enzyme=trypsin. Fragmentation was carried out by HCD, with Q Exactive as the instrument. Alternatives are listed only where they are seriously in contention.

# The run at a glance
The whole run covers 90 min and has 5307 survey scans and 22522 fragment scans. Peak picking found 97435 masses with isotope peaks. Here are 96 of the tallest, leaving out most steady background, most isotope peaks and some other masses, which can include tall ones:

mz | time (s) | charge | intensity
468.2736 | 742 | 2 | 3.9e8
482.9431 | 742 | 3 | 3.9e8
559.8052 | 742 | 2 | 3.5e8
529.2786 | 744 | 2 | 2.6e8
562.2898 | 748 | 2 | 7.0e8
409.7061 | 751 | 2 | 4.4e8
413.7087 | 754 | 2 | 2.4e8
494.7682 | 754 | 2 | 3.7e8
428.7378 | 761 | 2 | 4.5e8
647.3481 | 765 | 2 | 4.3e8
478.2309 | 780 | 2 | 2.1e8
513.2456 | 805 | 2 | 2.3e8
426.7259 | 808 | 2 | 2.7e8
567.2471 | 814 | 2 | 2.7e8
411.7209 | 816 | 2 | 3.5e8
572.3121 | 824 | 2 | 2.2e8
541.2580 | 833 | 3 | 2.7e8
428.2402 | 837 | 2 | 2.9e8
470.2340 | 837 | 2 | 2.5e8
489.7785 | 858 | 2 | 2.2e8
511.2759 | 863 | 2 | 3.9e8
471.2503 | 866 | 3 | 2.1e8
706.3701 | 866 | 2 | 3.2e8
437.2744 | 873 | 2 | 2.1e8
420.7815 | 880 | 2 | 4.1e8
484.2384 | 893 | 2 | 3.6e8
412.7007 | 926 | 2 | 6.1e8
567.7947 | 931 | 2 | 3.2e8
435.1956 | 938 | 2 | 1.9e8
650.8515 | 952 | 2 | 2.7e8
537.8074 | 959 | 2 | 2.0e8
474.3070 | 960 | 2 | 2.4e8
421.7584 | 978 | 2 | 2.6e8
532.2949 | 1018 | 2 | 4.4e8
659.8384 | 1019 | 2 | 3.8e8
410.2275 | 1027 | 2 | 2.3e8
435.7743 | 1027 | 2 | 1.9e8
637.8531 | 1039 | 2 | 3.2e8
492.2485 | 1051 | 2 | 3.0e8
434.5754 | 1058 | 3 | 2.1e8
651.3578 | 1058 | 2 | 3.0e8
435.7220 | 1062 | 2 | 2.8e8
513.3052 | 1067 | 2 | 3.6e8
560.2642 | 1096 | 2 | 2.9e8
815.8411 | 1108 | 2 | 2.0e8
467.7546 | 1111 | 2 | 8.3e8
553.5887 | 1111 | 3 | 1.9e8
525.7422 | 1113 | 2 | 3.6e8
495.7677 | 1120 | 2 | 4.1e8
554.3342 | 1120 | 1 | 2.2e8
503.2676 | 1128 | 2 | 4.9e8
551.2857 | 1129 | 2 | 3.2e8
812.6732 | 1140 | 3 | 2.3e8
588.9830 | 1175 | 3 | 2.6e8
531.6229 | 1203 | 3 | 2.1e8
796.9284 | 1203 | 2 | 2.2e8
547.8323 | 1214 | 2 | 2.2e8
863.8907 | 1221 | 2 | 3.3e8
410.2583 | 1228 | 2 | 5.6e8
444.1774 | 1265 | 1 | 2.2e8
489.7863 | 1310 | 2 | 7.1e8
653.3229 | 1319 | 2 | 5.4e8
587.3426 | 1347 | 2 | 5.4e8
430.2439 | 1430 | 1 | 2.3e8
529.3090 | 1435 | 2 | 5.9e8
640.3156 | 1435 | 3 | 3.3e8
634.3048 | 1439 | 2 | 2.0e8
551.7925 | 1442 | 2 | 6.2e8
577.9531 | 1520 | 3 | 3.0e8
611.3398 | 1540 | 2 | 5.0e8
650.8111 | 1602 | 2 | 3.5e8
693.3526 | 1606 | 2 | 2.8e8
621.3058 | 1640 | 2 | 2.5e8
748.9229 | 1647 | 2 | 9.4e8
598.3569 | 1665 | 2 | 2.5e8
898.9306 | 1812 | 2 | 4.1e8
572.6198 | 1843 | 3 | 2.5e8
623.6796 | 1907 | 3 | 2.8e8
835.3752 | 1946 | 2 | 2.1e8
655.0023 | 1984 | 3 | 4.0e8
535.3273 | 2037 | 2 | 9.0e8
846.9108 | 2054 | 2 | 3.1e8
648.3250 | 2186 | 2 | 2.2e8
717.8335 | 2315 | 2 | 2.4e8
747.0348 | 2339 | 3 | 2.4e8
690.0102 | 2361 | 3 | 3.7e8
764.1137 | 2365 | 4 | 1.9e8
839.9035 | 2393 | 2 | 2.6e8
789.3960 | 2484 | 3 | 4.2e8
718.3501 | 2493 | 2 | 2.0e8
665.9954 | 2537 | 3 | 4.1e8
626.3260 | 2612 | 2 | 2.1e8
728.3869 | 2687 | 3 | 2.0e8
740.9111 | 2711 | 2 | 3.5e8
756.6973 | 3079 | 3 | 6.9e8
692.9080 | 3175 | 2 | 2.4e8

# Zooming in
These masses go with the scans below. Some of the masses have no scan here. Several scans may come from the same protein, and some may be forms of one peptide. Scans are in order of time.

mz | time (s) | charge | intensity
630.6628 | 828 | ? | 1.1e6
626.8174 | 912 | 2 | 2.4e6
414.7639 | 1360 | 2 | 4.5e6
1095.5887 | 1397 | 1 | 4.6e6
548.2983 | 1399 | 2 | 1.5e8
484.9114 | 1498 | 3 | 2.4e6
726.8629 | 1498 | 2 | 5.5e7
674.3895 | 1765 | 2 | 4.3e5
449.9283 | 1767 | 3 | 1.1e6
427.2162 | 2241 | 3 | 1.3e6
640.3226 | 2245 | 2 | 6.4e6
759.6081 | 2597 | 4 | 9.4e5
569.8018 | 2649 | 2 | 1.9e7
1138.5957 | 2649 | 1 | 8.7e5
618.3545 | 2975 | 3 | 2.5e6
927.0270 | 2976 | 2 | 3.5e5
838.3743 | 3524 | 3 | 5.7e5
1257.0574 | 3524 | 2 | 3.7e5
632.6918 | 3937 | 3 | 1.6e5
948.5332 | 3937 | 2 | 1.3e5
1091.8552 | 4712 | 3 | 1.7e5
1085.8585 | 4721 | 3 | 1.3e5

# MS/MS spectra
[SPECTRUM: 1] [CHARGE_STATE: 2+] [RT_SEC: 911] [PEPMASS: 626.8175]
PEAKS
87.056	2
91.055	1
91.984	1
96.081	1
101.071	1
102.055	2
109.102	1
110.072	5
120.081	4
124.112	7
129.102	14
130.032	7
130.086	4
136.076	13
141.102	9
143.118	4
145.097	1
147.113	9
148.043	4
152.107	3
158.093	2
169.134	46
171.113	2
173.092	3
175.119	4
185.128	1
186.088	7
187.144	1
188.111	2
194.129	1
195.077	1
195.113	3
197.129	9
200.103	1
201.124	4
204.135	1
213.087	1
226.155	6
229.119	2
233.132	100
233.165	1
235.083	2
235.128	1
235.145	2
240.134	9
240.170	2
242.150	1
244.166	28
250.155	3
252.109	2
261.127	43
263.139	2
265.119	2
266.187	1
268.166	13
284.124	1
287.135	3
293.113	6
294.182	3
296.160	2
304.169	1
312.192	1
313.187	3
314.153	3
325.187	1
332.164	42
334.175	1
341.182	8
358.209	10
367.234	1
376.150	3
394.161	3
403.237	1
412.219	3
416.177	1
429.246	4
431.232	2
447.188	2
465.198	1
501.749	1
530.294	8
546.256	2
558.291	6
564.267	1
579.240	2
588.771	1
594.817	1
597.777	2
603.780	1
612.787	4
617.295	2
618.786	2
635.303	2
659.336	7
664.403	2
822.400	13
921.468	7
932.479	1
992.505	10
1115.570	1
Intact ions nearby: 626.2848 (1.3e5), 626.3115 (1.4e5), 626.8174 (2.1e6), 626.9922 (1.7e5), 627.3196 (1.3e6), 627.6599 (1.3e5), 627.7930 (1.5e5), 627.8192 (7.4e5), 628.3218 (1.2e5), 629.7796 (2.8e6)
Top hit: M[Oxidation]IAVYETANPK
Assignment confidence: 99%
Interpreted peaks:
87.056	imm(N)
102.055	imm(E)
129.102	y1-H2O
130.086	y1-NH3
136.076	imm(Y)
143.118	int(AV-CO)
145.097	int(TA-CO)
147.113	y1
158.093	int(AN-CO)
171.113	int(AV)
173.092	int(TA)
185.128	int(IA)
186.088	int(AN)
197.129	b2-CH4SO
226.155	y2-H2O
233.132	a2
235.145	int(VY-CO)
244.166	y2
261.127	b2
263.139	int(VY)
265.119	int(YE-CO)
268.166	b3-CH4SO
287.135	int(TAN)
293.113	int(YE)
304.169	a3
314.153	b3-H2O
332.164	b3
334.175	int(AVY)
341.182	y3-NH3
358.209	y3
367.234	b4-CH4SO
376.150	int(YET-H2O)
394.161	int(YET)
403.237	a4
412.219	y4-NH3
416.177	int(ETAN)
429.246	y4
431.232	b4
465.198	int(YETA)
530.294	y5
594.817	precursor-CH4SO²⁺
659.336	y6
822.400	y7
921.468	y8
992.505	y9

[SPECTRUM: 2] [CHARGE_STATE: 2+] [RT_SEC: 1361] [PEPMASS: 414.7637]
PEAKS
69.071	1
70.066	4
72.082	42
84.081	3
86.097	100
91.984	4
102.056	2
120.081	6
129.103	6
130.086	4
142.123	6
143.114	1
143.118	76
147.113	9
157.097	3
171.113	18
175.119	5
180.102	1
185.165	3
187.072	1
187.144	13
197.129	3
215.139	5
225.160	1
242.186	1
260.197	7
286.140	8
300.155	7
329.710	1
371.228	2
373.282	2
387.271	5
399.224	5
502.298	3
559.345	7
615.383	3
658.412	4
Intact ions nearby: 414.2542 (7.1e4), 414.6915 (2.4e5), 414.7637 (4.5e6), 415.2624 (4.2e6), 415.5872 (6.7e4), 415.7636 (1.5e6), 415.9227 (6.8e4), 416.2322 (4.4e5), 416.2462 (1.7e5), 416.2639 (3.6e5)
Top hit: GLVGEIIK
Assignment confidence: 80%
Interpreted peaks:
72.082	imm(V)
84.081	imm(K-NH3)
86.097	imm(L/I)
102.056	imm(E)
129.103	y1-H2O
130.086	y1-NH3
143.118	a2
147.113	y1
157.097	int(VG)
171.113	b2
187.072	int(GE)
242.186	a3
260.197	y2
286.140	int(VGE)
300.155	int(GEI)
329.710	y6²⁺
373.282	y3
399.224	int(LVGE)
559.345	y5
658.412	y6

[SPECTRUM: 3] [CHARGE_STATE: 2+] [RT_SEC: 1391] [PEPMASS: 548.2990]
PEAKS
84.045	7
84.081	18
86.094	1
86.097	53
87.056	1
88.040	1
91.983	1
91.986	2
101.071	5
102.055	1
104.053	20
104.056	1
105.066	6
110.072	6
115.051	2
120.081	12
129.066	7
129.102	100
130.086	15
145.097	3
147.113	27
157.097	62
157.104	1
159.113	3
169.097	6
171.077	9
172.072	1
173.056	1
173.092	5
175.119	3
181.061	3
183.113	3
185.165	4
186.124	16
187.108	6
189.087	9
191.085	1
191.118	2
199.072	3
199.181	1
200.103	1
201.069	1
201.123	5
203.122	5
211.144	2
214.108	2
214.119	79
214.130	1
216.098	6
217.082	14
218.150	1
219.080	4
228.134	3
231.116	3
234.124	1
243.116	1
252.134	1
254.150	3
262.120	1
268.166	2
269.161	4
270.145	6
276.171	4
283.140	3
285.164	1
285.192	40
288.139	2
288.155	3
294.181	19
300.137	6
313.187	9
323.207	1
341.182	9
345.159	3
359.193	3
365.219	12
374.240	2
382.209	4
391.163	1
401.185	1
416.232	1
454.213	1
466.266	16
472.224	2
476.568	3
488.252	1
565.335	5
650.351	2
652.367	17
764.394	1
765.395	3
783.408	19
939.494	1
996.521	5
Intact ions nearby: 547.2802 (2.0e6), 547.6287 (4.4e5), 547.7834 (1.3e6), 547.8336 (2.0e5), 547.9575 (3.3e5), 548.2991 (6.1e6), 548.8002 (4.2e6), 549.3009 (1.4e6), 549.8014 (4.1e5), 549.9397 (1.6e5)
Top hit: VGGVMSVTAFK
Assignment confidence: 99%
Interpreted peaks:
84.081	imm(K-NH3)
87.056	int(GG-CO)
104.053	imm(M)
115.051	int(GG)
120.081	imm(F)
129.102	a2
130.086	y1-NH3
145.097	int(TA-CO)
147.113	y1
157.097	b2
159.113	int(SV-CO)
169.097	int(SV-H2O)
173.092	int(TA)
183.113	int(VT-H2O)
186.124	a3
187.108	int(SV)
191.085	int(MS-CO)
201.069	int(MS-H2O)
201.123	int(VT)
203.122	int(VM-CO)
214.119	b3
219.080	int(MS)
231.116	int(VM)
270.145	int(SVT-H2O)
276.171	y2-H2O
285.192	a4
288.139	int(GVM)
288.155	int(SVT)
294.181	y2
313.187	b4
345.159	int(GGVM)
359.193	int(SVTA)
365.219	y3
466.266	y4
565.335	y5
652.367	y6
765.395	y7-H2O
783.408	y7
939.494	y9
996.521	y10

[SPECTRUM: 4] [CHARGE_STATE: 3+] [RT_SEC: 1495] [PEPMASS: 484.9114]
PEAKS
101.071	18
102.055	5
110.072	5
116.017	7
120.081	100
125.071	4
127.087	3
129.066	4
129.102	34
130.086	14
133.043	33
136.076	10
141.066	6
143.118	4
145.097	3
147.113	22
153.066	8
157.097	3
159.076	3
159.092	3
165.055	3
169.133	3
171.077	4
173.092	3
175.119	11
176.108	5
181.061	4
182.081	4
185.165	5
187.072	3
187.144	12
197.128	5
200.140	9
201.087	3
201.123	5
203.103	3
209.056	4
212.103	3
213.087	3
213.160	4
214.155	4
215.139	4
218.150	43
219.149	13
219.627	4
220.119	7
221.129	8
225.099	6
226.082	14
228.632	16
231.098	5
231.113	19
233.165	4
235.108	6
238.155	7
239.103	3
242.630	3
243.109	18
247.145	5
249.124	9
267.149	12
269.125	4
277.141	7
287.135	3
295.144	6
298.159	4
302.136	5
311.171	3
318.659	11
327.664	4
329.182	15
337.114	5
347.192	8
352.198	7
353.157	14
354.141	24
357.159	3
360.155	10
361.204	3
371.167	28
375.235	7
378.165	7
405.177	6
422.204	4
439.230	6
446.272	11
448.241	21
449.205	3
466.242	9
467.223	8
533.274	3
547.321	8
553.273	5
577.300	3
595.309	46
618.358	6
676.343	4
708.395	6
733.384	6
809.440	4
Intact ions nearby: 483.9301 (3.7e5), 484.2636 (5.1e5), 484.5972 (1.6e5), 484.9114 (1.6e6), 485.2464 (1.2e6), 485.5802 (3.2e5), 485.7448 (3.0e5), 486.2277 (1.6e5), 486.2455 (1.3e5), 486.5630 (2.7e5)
Top hit: QNQIC[Carbamidomethyl]TIFTEAK
Assignment confidence: 99%
Interpreted peaks:
101.071	a1
102.055	imm(E)
120.081	imm(F)
129.102	y1-H2O
130.086	y1-NH3
133.043	imm(C(cam))
147.113	y1
173.092	int(EA-CO)
187.144	int(TI-CO)
197.128	int(TI-H2O)
200.140	y2-H2O
201.087	int(EA)
201.123	y2-NH3
203.103	int(TE-CO)
213.087	int(TE-H2O)
215.139	int(TI)
218.150	y2
221.129	int(FT-CO)
225.099	b2-H2O
226.082	b2-NH3
231.098	int(TE)
231.113	int(FT-H2O)
243.109	b2
249.124	int(FT)
298.159	y5²⁺
302.136	int(TEA)
329.182	y3-H2O
347.192	y3
353.157	b3-H2O
354.141	b3-NH3
360.155	int(FTE-H2O)
371.167	b3
378.165	int(FTE)
448.241	y4
449.205	int(FTEA)
466.242	b4-H2O
467.223	b4-NH3
533.274	y9-NH3²⁺
577.300	y5-H2O
595.309	y5
708.395	y6
809.440	y7

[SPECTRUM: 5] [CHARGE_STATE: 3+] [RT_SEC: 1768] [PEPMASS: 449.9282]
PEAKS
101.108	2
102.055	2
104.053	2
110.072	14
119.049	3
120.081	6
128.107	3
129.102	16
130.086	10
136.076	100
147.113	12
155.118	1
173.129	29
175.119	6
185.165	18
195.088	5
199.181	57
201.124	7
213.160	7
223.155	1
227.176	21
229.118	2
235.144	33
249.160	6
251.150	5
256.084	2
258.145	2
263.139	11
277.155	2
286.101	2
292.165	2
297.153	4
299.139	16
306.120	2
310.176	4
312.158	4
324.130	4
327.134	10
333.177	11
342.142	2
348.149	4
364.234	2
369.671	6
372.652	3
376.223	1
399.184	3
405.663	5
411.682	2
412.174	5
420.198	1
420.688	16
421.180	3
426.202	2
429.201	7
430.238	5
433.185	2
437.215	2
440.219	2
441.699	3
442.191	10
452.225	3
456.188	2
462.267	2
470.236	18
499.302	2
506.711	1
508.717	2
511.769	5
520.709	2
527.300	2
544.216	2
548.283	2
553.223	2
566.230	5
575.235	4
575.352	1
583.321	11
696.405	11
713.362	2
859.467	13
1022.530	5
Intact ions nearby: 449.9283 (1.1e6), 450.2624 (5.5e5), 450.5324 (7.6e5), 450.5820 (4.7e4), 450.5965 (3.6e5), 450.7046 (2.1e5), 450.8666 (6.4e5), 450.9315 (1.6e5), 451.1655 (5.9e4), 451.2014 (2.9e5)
Top hit: LLVYYILHGEK
Assignment confidence: 99%
Interpreted peaks:
101.108	imm(K)
102.055	imm(E)
110.072	imm(H)
129.102	y1-H2O
130.086	y1-NH3
136.076	imm(Y)
147.113	y1
185.165	int(LV-CO)
195.088	int(HG)
199.181	a2
213.160	int(LV)
223.155	int(LH-CO)
227.176	b2
235.144	int(VY-CO)
249.160	int(YI-CO)
251.150	int(LH)
258.145	y2-H2O
263.139	int(VY)
277.155	int(YI)
292.165	y5²⁺
299.139	int(YY-CO)
306.120	int(HGE-H2O)
324.130	int(HGE)
327.134	int(YY)
333.177	y3
364.234	int(ILH)
376.223	int(LVY)
426.202	int(VYY)
430.238	y7²⁺
437.215	int(LHGE)
440.219	int(YYI)
452.225	y4-H2O
470.236	y4
499.302	b8-H2O²⁺
511.769	y8²⁺
527.300	int(YILH)
583.321	y5
696.405	y6
859.467	y7
1022.530	y8

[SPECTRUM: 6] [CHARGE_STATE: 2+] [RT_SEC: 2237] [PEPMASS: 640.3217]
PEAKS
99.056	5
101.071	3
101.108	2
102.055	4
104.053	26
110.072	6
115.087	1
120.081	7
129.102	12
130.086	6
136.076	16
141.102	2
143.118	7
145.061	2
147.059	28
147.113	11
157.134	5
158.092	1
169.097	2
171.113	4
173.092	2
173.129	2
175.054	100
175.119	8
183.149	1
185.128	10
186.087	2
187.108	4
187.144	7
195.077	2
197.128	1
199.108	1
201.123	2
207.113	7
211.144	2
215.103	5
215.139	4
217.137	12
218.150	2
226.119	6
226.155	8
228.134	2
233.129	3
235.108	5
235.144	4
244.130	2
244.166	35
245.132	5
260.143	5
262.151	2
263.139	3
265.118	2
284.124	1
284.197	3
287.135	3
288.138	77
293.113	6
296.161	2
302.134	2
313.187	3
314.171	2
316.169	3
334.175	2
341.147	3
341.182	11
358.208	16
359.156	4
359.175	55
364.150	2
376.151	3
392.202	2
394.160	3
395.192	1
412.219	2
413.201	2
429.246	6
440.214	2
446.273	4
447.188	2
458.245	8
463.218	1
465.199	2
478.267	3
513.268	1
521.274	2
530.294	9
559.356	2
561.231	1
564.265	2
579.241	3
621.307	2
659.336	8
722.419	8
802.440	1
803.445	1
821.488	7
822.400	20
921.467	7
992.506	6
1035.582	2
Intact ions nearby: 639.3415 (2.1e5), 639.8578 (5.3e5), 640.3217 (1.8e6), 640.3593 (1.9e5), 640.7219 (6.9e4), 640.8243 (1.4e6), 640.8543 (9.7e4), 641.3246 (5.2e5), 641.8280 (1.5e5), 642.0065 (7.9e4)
Relative to scan 1, the neutral mass is about 27.01 Da heavier. The peaks in common include that scan's y2, y3, y4, y5, y6, y7, y8 and y9. Shifted by that mass: scan 1's b2 to 288.138, b3 to 359.175, b4 to 458.245.
Top hit: [Carbamyl]-MIAVYETANPK
Assignment confidence: 90%
Interpreted peaks:
101.108	imm(K)
102.055	imm(E)
104.053	imm(M)
129.102	y1-H2O
130.086	y1-NH3
136.076	imm(Y)
143.118	int(AV-CO)
147.059	a1
147.113	y1
157.134	int(IA-CO)
158.092	int(AN-CO)
171.113	int(AV)
173.092	int(TA)
175.054	b1
185.128	int(IA)
186.087	int(AN)
226.155	y2-H2O
235.144	int(VY-CO)
244.166	y2
260.143	a2
263.139	int(VY)
265.118	int(YE-CO)
284.124	int(ETA-H2O)
284.197	int(IAV)
287.135	int(TAN)
288.138	b2
293.113	int(YE)
302.134	int(ETA)
334.175	int(AVY)
341.182	y3-NH3
358.208	y3
359.175	b3
376.151	int(YET-H2O)
394.160	int(YET)
412.219	y4-NH3
429.246	y4
458.245	b4
463.218	int(AVYE)
465.199	int(YETA)
513.268	y5-NH3
530.294	y5
621.307	b5
659.336	y6
822.400	y7
921.467	y8
992.506	y9

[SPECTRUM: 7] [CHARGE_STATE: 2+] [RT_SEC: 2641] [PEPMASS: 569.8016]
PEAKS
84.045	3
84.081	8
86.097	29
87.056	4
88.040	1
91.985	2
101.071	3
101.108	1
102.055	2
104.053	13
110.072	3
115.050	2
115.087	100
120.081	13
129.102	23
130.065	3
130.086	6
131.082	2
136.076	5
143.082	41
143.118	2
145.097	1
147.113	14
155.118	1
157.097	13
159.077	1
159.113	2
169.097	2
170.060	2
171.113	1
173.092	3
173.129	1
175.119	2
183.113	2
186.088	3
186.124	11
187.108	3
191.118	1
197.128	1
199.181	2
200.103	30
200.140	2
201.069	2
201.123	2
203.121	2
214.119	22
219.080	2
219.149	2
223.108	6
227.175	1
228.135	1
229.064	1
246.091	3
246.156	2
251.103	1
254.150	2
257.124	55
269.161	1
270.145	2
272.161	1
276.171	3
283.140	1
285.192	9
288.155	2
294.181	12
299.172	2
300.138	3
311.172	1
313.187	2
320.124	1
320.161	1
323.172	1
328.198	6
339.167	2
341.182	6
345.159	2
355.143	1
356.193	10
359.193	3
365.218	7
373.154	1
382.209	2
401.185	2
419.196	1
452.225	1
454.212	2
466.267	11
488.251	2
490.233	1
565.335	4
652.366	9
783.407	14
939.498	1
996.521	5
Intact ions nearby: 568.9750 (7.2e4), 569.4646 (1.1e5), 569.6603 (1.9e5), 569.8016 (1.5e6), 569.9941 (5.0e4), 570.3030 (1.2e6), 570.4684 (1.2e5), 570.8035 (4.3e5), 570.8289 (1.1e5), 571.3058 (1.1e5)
Against scan 3, the neutral mass is about 43.01 Da heavier. Recurring here: that scan's y2, y3, y4, y5, y6, y7, y9 and y10. Shifted by that mass: scan 3's b2 to 200.103, b3 to 257.124, b4 to 356.193.
Top hit: [Carbamyl]-VGGVMSVTAFK
Assignment confidence: 90%
Interpreted peaks:
84.081	imm(K-NH3)
87.056	int(GG-CO)
101.108	imm(K)
104.053	imm(M)
115.050	int(GG)
115.087	a1
120.081	imm(F)
129.102	y1-H2O
130.086	y1-NH3
143.082	b1
145.097	int(TA-CO)
147.113	y1
157.097	int(GV)
159.113	int(SV-CO)
169.097	int(SV-H2O)
173.092	int(TA)
173.129	int(VT-CO)
183.113	int(VT-H2O)
187.108	int(SV)
200.103	b2
201.069	int(MS-H2O)
201.123	int(VT)
214.119	int(GGV)
219.080	int(MS)
254.150	int(VTA-H2O)
257.124	b3
270.145	int(SVT-H2O)
272.161	int(VTA)
276.171	y2-H2O
288.155	int(SVT)
294.181	y2
320.161	int(TAF)
328.198	a4
345.159	int(GGVM)
356.193	b4
359.193	int(SVTA)
365.218	y3
419.196	int(MSVT)
466.267	y4
565.335	y5
652.366	y6
783.407	y7
939.498	y9
996.521	y10

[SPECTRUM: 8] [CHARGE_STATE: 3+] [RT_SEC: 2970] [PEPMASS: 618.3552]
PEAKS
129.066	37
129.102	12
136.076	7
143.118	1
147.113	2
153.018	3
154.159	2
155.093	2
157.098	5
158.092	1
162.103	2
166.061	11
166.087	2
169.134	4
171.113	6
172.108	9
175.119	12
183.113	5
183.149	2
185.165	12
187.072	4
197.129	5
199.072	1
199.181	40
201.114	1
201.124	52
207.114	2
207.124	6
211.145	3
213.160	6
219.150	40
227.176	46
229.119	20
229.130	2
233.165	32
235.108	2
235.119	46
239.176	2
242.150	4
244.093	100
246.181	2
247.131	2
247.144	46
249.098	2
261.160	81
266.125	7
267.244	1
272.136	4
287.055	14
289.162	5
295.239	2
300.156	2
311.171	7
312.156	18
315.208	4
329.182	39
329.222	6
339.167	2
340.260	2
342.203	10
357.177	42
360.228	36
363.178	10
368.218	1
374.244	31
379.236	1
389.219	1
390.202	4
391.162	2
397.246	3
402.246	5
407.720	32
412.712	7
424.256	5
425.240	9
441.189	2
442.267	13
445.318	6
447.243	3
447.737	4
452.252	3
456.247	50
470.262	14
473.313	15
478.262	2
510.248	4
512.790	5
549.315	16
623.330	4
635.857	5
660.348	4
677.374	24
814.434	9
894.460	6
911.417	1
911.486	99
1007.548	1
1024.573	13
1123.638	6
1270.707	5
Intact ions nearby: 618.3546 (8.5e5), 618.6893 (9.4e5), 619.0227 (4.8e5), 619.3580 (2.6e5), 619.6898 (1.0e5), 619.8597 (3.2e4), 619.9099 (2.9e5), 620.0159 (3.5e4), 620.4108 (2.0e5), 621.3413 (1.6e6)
Top hit: GADILIFVIPHQFINR
Assignment confidence: 99%
Interpreted peaks:
129.066	b2
158.092	y1-NH3
175.119	y1
244.093	b3
272.136	y2-NH3
289.162	y2
300.156	int(ADI)
329.182	a4
339.167	b4-H2O
340.260	int(ILI)
342.203	int(DIL)
357.177	b4
360.228	int(IFV)
363.178	int(PHQ)
374.244	int(LIF)
389.219	int(QFI)
402.246	y3
407.720	y6²⁺
442.267	a5
447.737	y7-NH3²⁺
452.252	b5-H2O
456.247	y7²⁺
470.262	b5
473.313	int(LIFV)
510.248	int(PHQF)
512.790	y8²⁺
549.315	y4
623.330	int(PHQFI)
635.857	y10²⁺
660.348	y5-NH3
677.374	y5
814.434	y6
894.460	y7-NH3
911.486	y7
1007.548	y8-NH3
1024.573	y8
1123.638	y9
1270.707	y10

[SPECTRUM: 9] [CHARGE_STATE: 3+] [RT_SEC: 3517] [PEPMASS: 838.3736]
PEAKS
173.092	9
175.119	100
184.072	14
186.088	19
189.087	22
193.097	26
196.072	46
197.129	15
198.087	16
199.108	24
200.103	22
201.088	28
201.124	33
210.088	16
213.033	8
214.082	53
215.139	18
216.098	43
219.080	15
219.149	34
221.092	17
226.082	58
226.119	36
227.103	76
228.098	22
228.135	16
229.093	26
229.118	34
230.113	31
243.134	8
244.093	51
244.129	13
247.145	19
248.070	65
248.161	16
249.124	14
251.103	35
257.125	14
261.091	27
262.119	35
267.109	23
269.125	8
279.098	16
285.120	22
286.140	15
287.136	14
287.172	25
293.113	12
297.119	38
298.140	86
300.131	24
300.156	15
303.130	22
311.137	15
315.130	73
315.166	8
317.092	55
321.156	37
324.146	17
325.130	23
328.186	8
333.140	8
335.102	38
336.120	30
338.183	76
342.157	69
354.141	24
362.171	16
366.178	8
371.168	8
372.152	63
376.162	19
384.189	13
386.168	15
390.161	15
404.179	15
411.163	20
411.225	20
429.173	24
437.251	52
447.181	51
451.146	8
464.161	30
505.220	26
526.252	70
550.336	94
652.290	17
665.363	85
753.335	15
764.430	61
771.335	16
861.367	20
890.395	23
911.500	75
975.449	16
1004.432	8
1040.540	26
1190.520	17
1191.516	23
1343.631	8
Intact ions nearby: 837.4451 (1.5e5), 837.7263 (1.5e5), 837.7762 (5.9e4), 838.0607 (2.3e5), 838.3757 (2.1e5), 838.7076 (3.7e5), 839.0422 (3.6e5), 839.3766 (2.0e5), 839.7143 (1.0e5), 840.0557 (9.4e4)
Top hit: SC[Carbamidomethyl]SFPEALDYGDMEFVDIVYR
Assignment confidence: 99%
Interpreted peaks:
175.119	y1
248.070	b2
298.140	int(PEA)
300.156	int(ALD)
317.092	b3-H2O
321.156	y2-NH3
328.186	int(VDI)
335.102	b3
336.120	int(DYG)
338.183	y2
362.171	int(FVD)
411.225	int(PEAL)
437.251	y3
451.146	int(DYGD)
464.161	b4-H2O
526.252	int(PEALD)
550.336	y4
665.363	y5
764.430	y6
911.500	y7
1040.540	y8
1343.631	y11

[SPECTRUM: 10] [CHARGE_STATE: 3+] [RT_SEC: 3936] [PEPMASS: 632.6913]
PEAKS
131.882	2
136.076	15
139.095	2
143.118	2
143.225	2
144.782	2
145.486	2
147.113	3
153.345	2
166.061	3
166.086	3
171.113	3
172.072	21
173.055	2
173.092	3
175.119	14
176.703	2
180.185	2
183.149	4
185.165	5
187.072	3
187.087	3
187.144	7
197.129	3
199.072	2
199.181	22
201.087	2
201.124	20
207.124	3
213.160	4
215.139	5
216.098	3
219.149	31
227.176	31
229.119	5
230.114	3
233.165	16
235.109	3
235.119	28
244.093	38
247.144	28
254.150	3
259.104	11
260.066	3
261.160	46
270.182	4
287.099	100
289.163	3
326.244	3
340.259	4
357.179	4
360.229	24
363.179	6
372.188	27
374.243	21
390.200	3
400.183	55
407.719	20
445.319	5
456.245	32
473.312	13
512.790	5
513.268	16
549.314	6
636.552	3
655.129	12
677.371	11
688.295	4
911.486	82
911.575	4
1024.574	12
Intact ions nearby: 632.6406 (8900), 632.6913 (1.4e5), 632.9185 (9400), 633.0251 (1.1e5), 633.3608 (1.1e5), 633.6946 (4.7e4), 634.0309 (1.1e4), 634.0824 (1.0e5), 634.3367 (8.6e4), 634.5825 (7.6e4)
Against scan 8, this peptide measures about 43.01 Da heavier. The peaks in common include that scan's y2, y4, y5, y6²⁺, y7, y7²⁺, y8 and y8²⁺. Shifted by that mass: scan 8's b2 to 172.072, b3 to 287.099, b4 to 400.183, b5 to 513.268.
Top hit: [Carbamyl]-GADILIFVIPHQFINR
Assignment confidence: 90%
Interpreted peaks:
172.072	b2
175.119	y1
185.165	int(VI-CO)
187.072	int(AD)
199.181	int(IL-CO)
201.124	int(DI-CO)
207.124	int(PH-CO)
213.160	int(VI)
219.149	int(FV-CO)
227.176	int(IL)
229.119	int(DI)
233.165	int(IF-CO)
235.119	int(PH)
247.144	int(FV)
259.104	a3
261.160	int(IF)
287.099	b3
289.163	y2
340.259	int(ILI)
360.229	int(IFV)
363.179	int(PHQ)
372.188	a4
374.243	int(LIF)
400.183	b4
407.719	y6²⁺
456.245	y7²⁺
473.312	int(LIFV)
512.790	y8²⁺
513.268	b5
549.314	y4
677.371	y5
911.486	y7
1024.574	y8

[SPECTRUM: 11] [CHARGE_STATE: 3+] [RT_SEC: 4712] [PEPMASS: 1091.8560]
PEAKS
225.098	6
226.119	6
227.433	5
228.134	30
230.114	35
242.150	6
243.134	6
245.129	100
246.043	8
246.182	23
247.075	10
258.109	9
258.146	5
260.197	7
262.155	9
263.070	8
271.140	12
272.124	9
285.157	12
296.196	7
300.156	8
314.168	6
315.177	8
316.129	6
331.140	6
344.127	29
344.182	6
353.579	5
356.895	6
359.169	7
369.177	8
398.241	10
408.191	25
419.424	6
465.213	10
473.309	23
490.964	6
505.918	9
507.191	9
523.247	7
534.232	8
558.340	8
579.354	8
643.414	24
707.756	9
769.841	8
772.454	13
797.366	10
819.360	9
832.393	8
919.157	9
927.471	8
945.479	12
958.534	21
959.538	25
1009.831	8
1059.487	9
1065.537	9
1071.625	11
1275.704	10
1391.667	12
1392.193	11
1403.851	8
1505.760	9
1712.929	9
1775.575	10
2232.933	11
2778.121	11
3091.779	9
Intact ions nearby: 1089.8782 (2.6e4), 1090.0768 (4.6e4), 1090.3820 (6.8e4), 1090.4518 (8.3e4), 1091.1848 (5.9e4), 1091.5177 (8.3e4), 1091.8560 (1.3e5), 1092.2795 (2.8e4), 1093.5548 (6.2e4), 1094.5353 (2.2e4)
Top hit: DM[Oxidation]PFYGGLC[Carbamidomethyl]SFMHSGPVVAMIWEGLNIVK via the M+2 peak
Assignment confidence: 75%
Close rivals: DMPFYGGLC[Carbamidomethyl]SFM[Oxidation]HSGPVVAMIWEGLNIVK via the M+2 peak (confidence 10%)
Interpreted peaks (first sequence):
246.182	y2
263.070	b2
473.309	y4
507.191	b4
643.414	y6
772.454	y7
958.534	y8
959.538	y8 iso1
1071.625	y9
1712.929	y16

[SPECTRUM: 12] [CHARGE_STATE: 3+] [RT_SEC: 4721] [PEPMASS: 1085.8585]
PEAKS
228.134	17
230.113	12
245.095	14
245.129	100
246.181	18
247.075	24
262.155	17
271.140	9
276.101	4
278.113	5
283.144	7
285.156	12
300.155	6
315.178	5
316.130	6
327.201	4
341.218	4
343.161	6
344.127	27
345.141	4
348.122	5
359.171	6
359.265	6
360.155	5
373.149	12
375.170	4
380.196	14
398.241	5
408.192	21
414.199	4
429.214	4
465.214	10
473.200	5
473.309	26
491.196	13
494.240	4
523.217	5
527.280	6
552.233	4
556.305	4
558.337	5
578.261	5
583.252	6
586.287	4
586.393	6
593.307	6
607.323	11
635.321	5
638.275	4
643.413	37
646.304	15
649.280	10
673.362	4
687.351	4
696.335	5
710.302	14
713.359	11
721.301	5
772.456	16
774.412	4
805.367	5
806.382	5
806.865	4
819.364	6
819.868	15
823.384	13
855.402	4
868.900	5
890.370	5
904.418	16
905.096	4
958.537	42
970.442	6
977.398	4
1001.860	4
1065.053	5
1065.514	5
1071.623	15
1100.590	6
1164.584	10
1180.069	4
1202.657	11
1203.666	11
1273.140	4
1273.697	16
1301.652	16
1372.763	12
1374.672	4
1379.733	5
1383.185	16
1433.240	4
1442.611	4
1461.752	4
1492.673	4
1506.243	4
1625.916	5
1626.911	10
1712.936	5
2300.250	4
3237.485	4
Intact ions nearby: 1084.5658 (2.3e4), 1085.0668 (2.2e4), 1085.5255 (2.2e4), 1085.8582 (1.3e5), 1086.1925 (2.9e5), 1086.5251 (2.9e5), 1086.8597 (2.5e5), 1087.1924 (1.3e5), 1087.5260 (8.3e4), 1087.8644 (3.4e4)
Top hit: DMPFYGGLC[Carbamidomethyl]SFMHSGPVVAMIWEGLNIVK
Assignment confidence: 99%
Interpreted peaks:
228.134	int(GGL)
246.181	y2
247.075	b2
278.113	int(YGG)
285.156	int(GLN)
300.155	int(EGL)
316.130	a3
327.201	int(NIV)
341.218	int(LNI)
344.127	b3
359.265	y3
373.149	int(WEG)
398.241	int(GLNI)
408.192	int(PFY)
414.199	int(EGLN)
429.214	int(IWE)
465.214	int(PFYG)
473.309	y4
491.196	b4
586.393	y5
635.321	int(PFYGGL)
643.413	y6
772.456	y7
958.537	y8
1071.623	y9
1202.657	y10
1203.666	y10 iso1
1273.140	y23²⁺
1273.697	y11
1301.652	y24²⁺
1372.763	y12
1374.672	y25-NH3²⁺
1383.185	y25²⁺
1625.916	y15
1712.936	y16

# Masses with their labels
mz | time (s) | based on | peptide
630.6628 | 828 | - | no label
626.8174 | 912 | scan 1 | M[Oxidation]IAVYETANPK
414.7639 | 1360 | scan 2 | GLVGEIIK (uncertain)
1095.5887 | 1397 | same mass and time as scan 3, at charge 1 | VGGVMSVTAFK
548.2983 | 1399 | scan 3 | VGGVMSVTAFK
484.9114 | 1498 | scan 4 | QNQIC[Carbamidomethyl]TIFTEAK
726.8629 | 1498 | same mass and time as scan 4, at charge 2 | QNQIC[Carbamidomethyl]TIFTEAK
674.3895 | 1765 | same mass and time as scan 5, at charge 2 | LLVYYILHGEK
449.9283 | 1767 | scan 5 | LLVYYILHGEK
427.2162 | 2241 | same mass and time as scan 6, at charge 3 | [Carbamyl]-MIAVYETANPK
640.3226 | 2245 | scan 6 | [Carbamyl]-MIAVYETANPK
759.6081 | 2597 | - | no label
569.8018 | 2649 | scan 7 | [Carbamyl]-VGGVMSVTAFK
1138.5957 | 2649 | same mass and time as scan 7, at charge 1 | [Carbamyl]-VGGVMSVTAFK
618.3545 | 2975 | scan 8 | GADILIFVIPHQFINR
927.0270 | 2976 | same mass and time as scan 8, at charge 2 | GADILIFVIPHQFINR
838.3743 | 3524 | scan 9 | SC[Carbamidomethyl]SFPEALDYGDMEFVDIVYR
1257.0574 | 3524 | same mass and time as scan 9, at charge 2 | SC[Carbamidomethyl]SFPEALDYGDMEFVDIVYR
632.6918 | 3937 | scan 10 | [Carbamyl]-GADILIFVIPHQFINR
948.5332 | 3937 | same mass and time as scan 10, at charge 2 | [Carbamyl]-GADILIFVIPHQFINR
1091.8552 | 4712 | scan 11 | DM[Oxidation]PFYGGLC[Carbamidomethyl]SFMHSGPVVAMIWEGLNIVK via the M+2 peak (site uncertain)
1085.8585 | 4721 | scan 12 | DMPFYGGLC[Carbamidomethyl]SFMHSGPVVAMIWEGLNIVK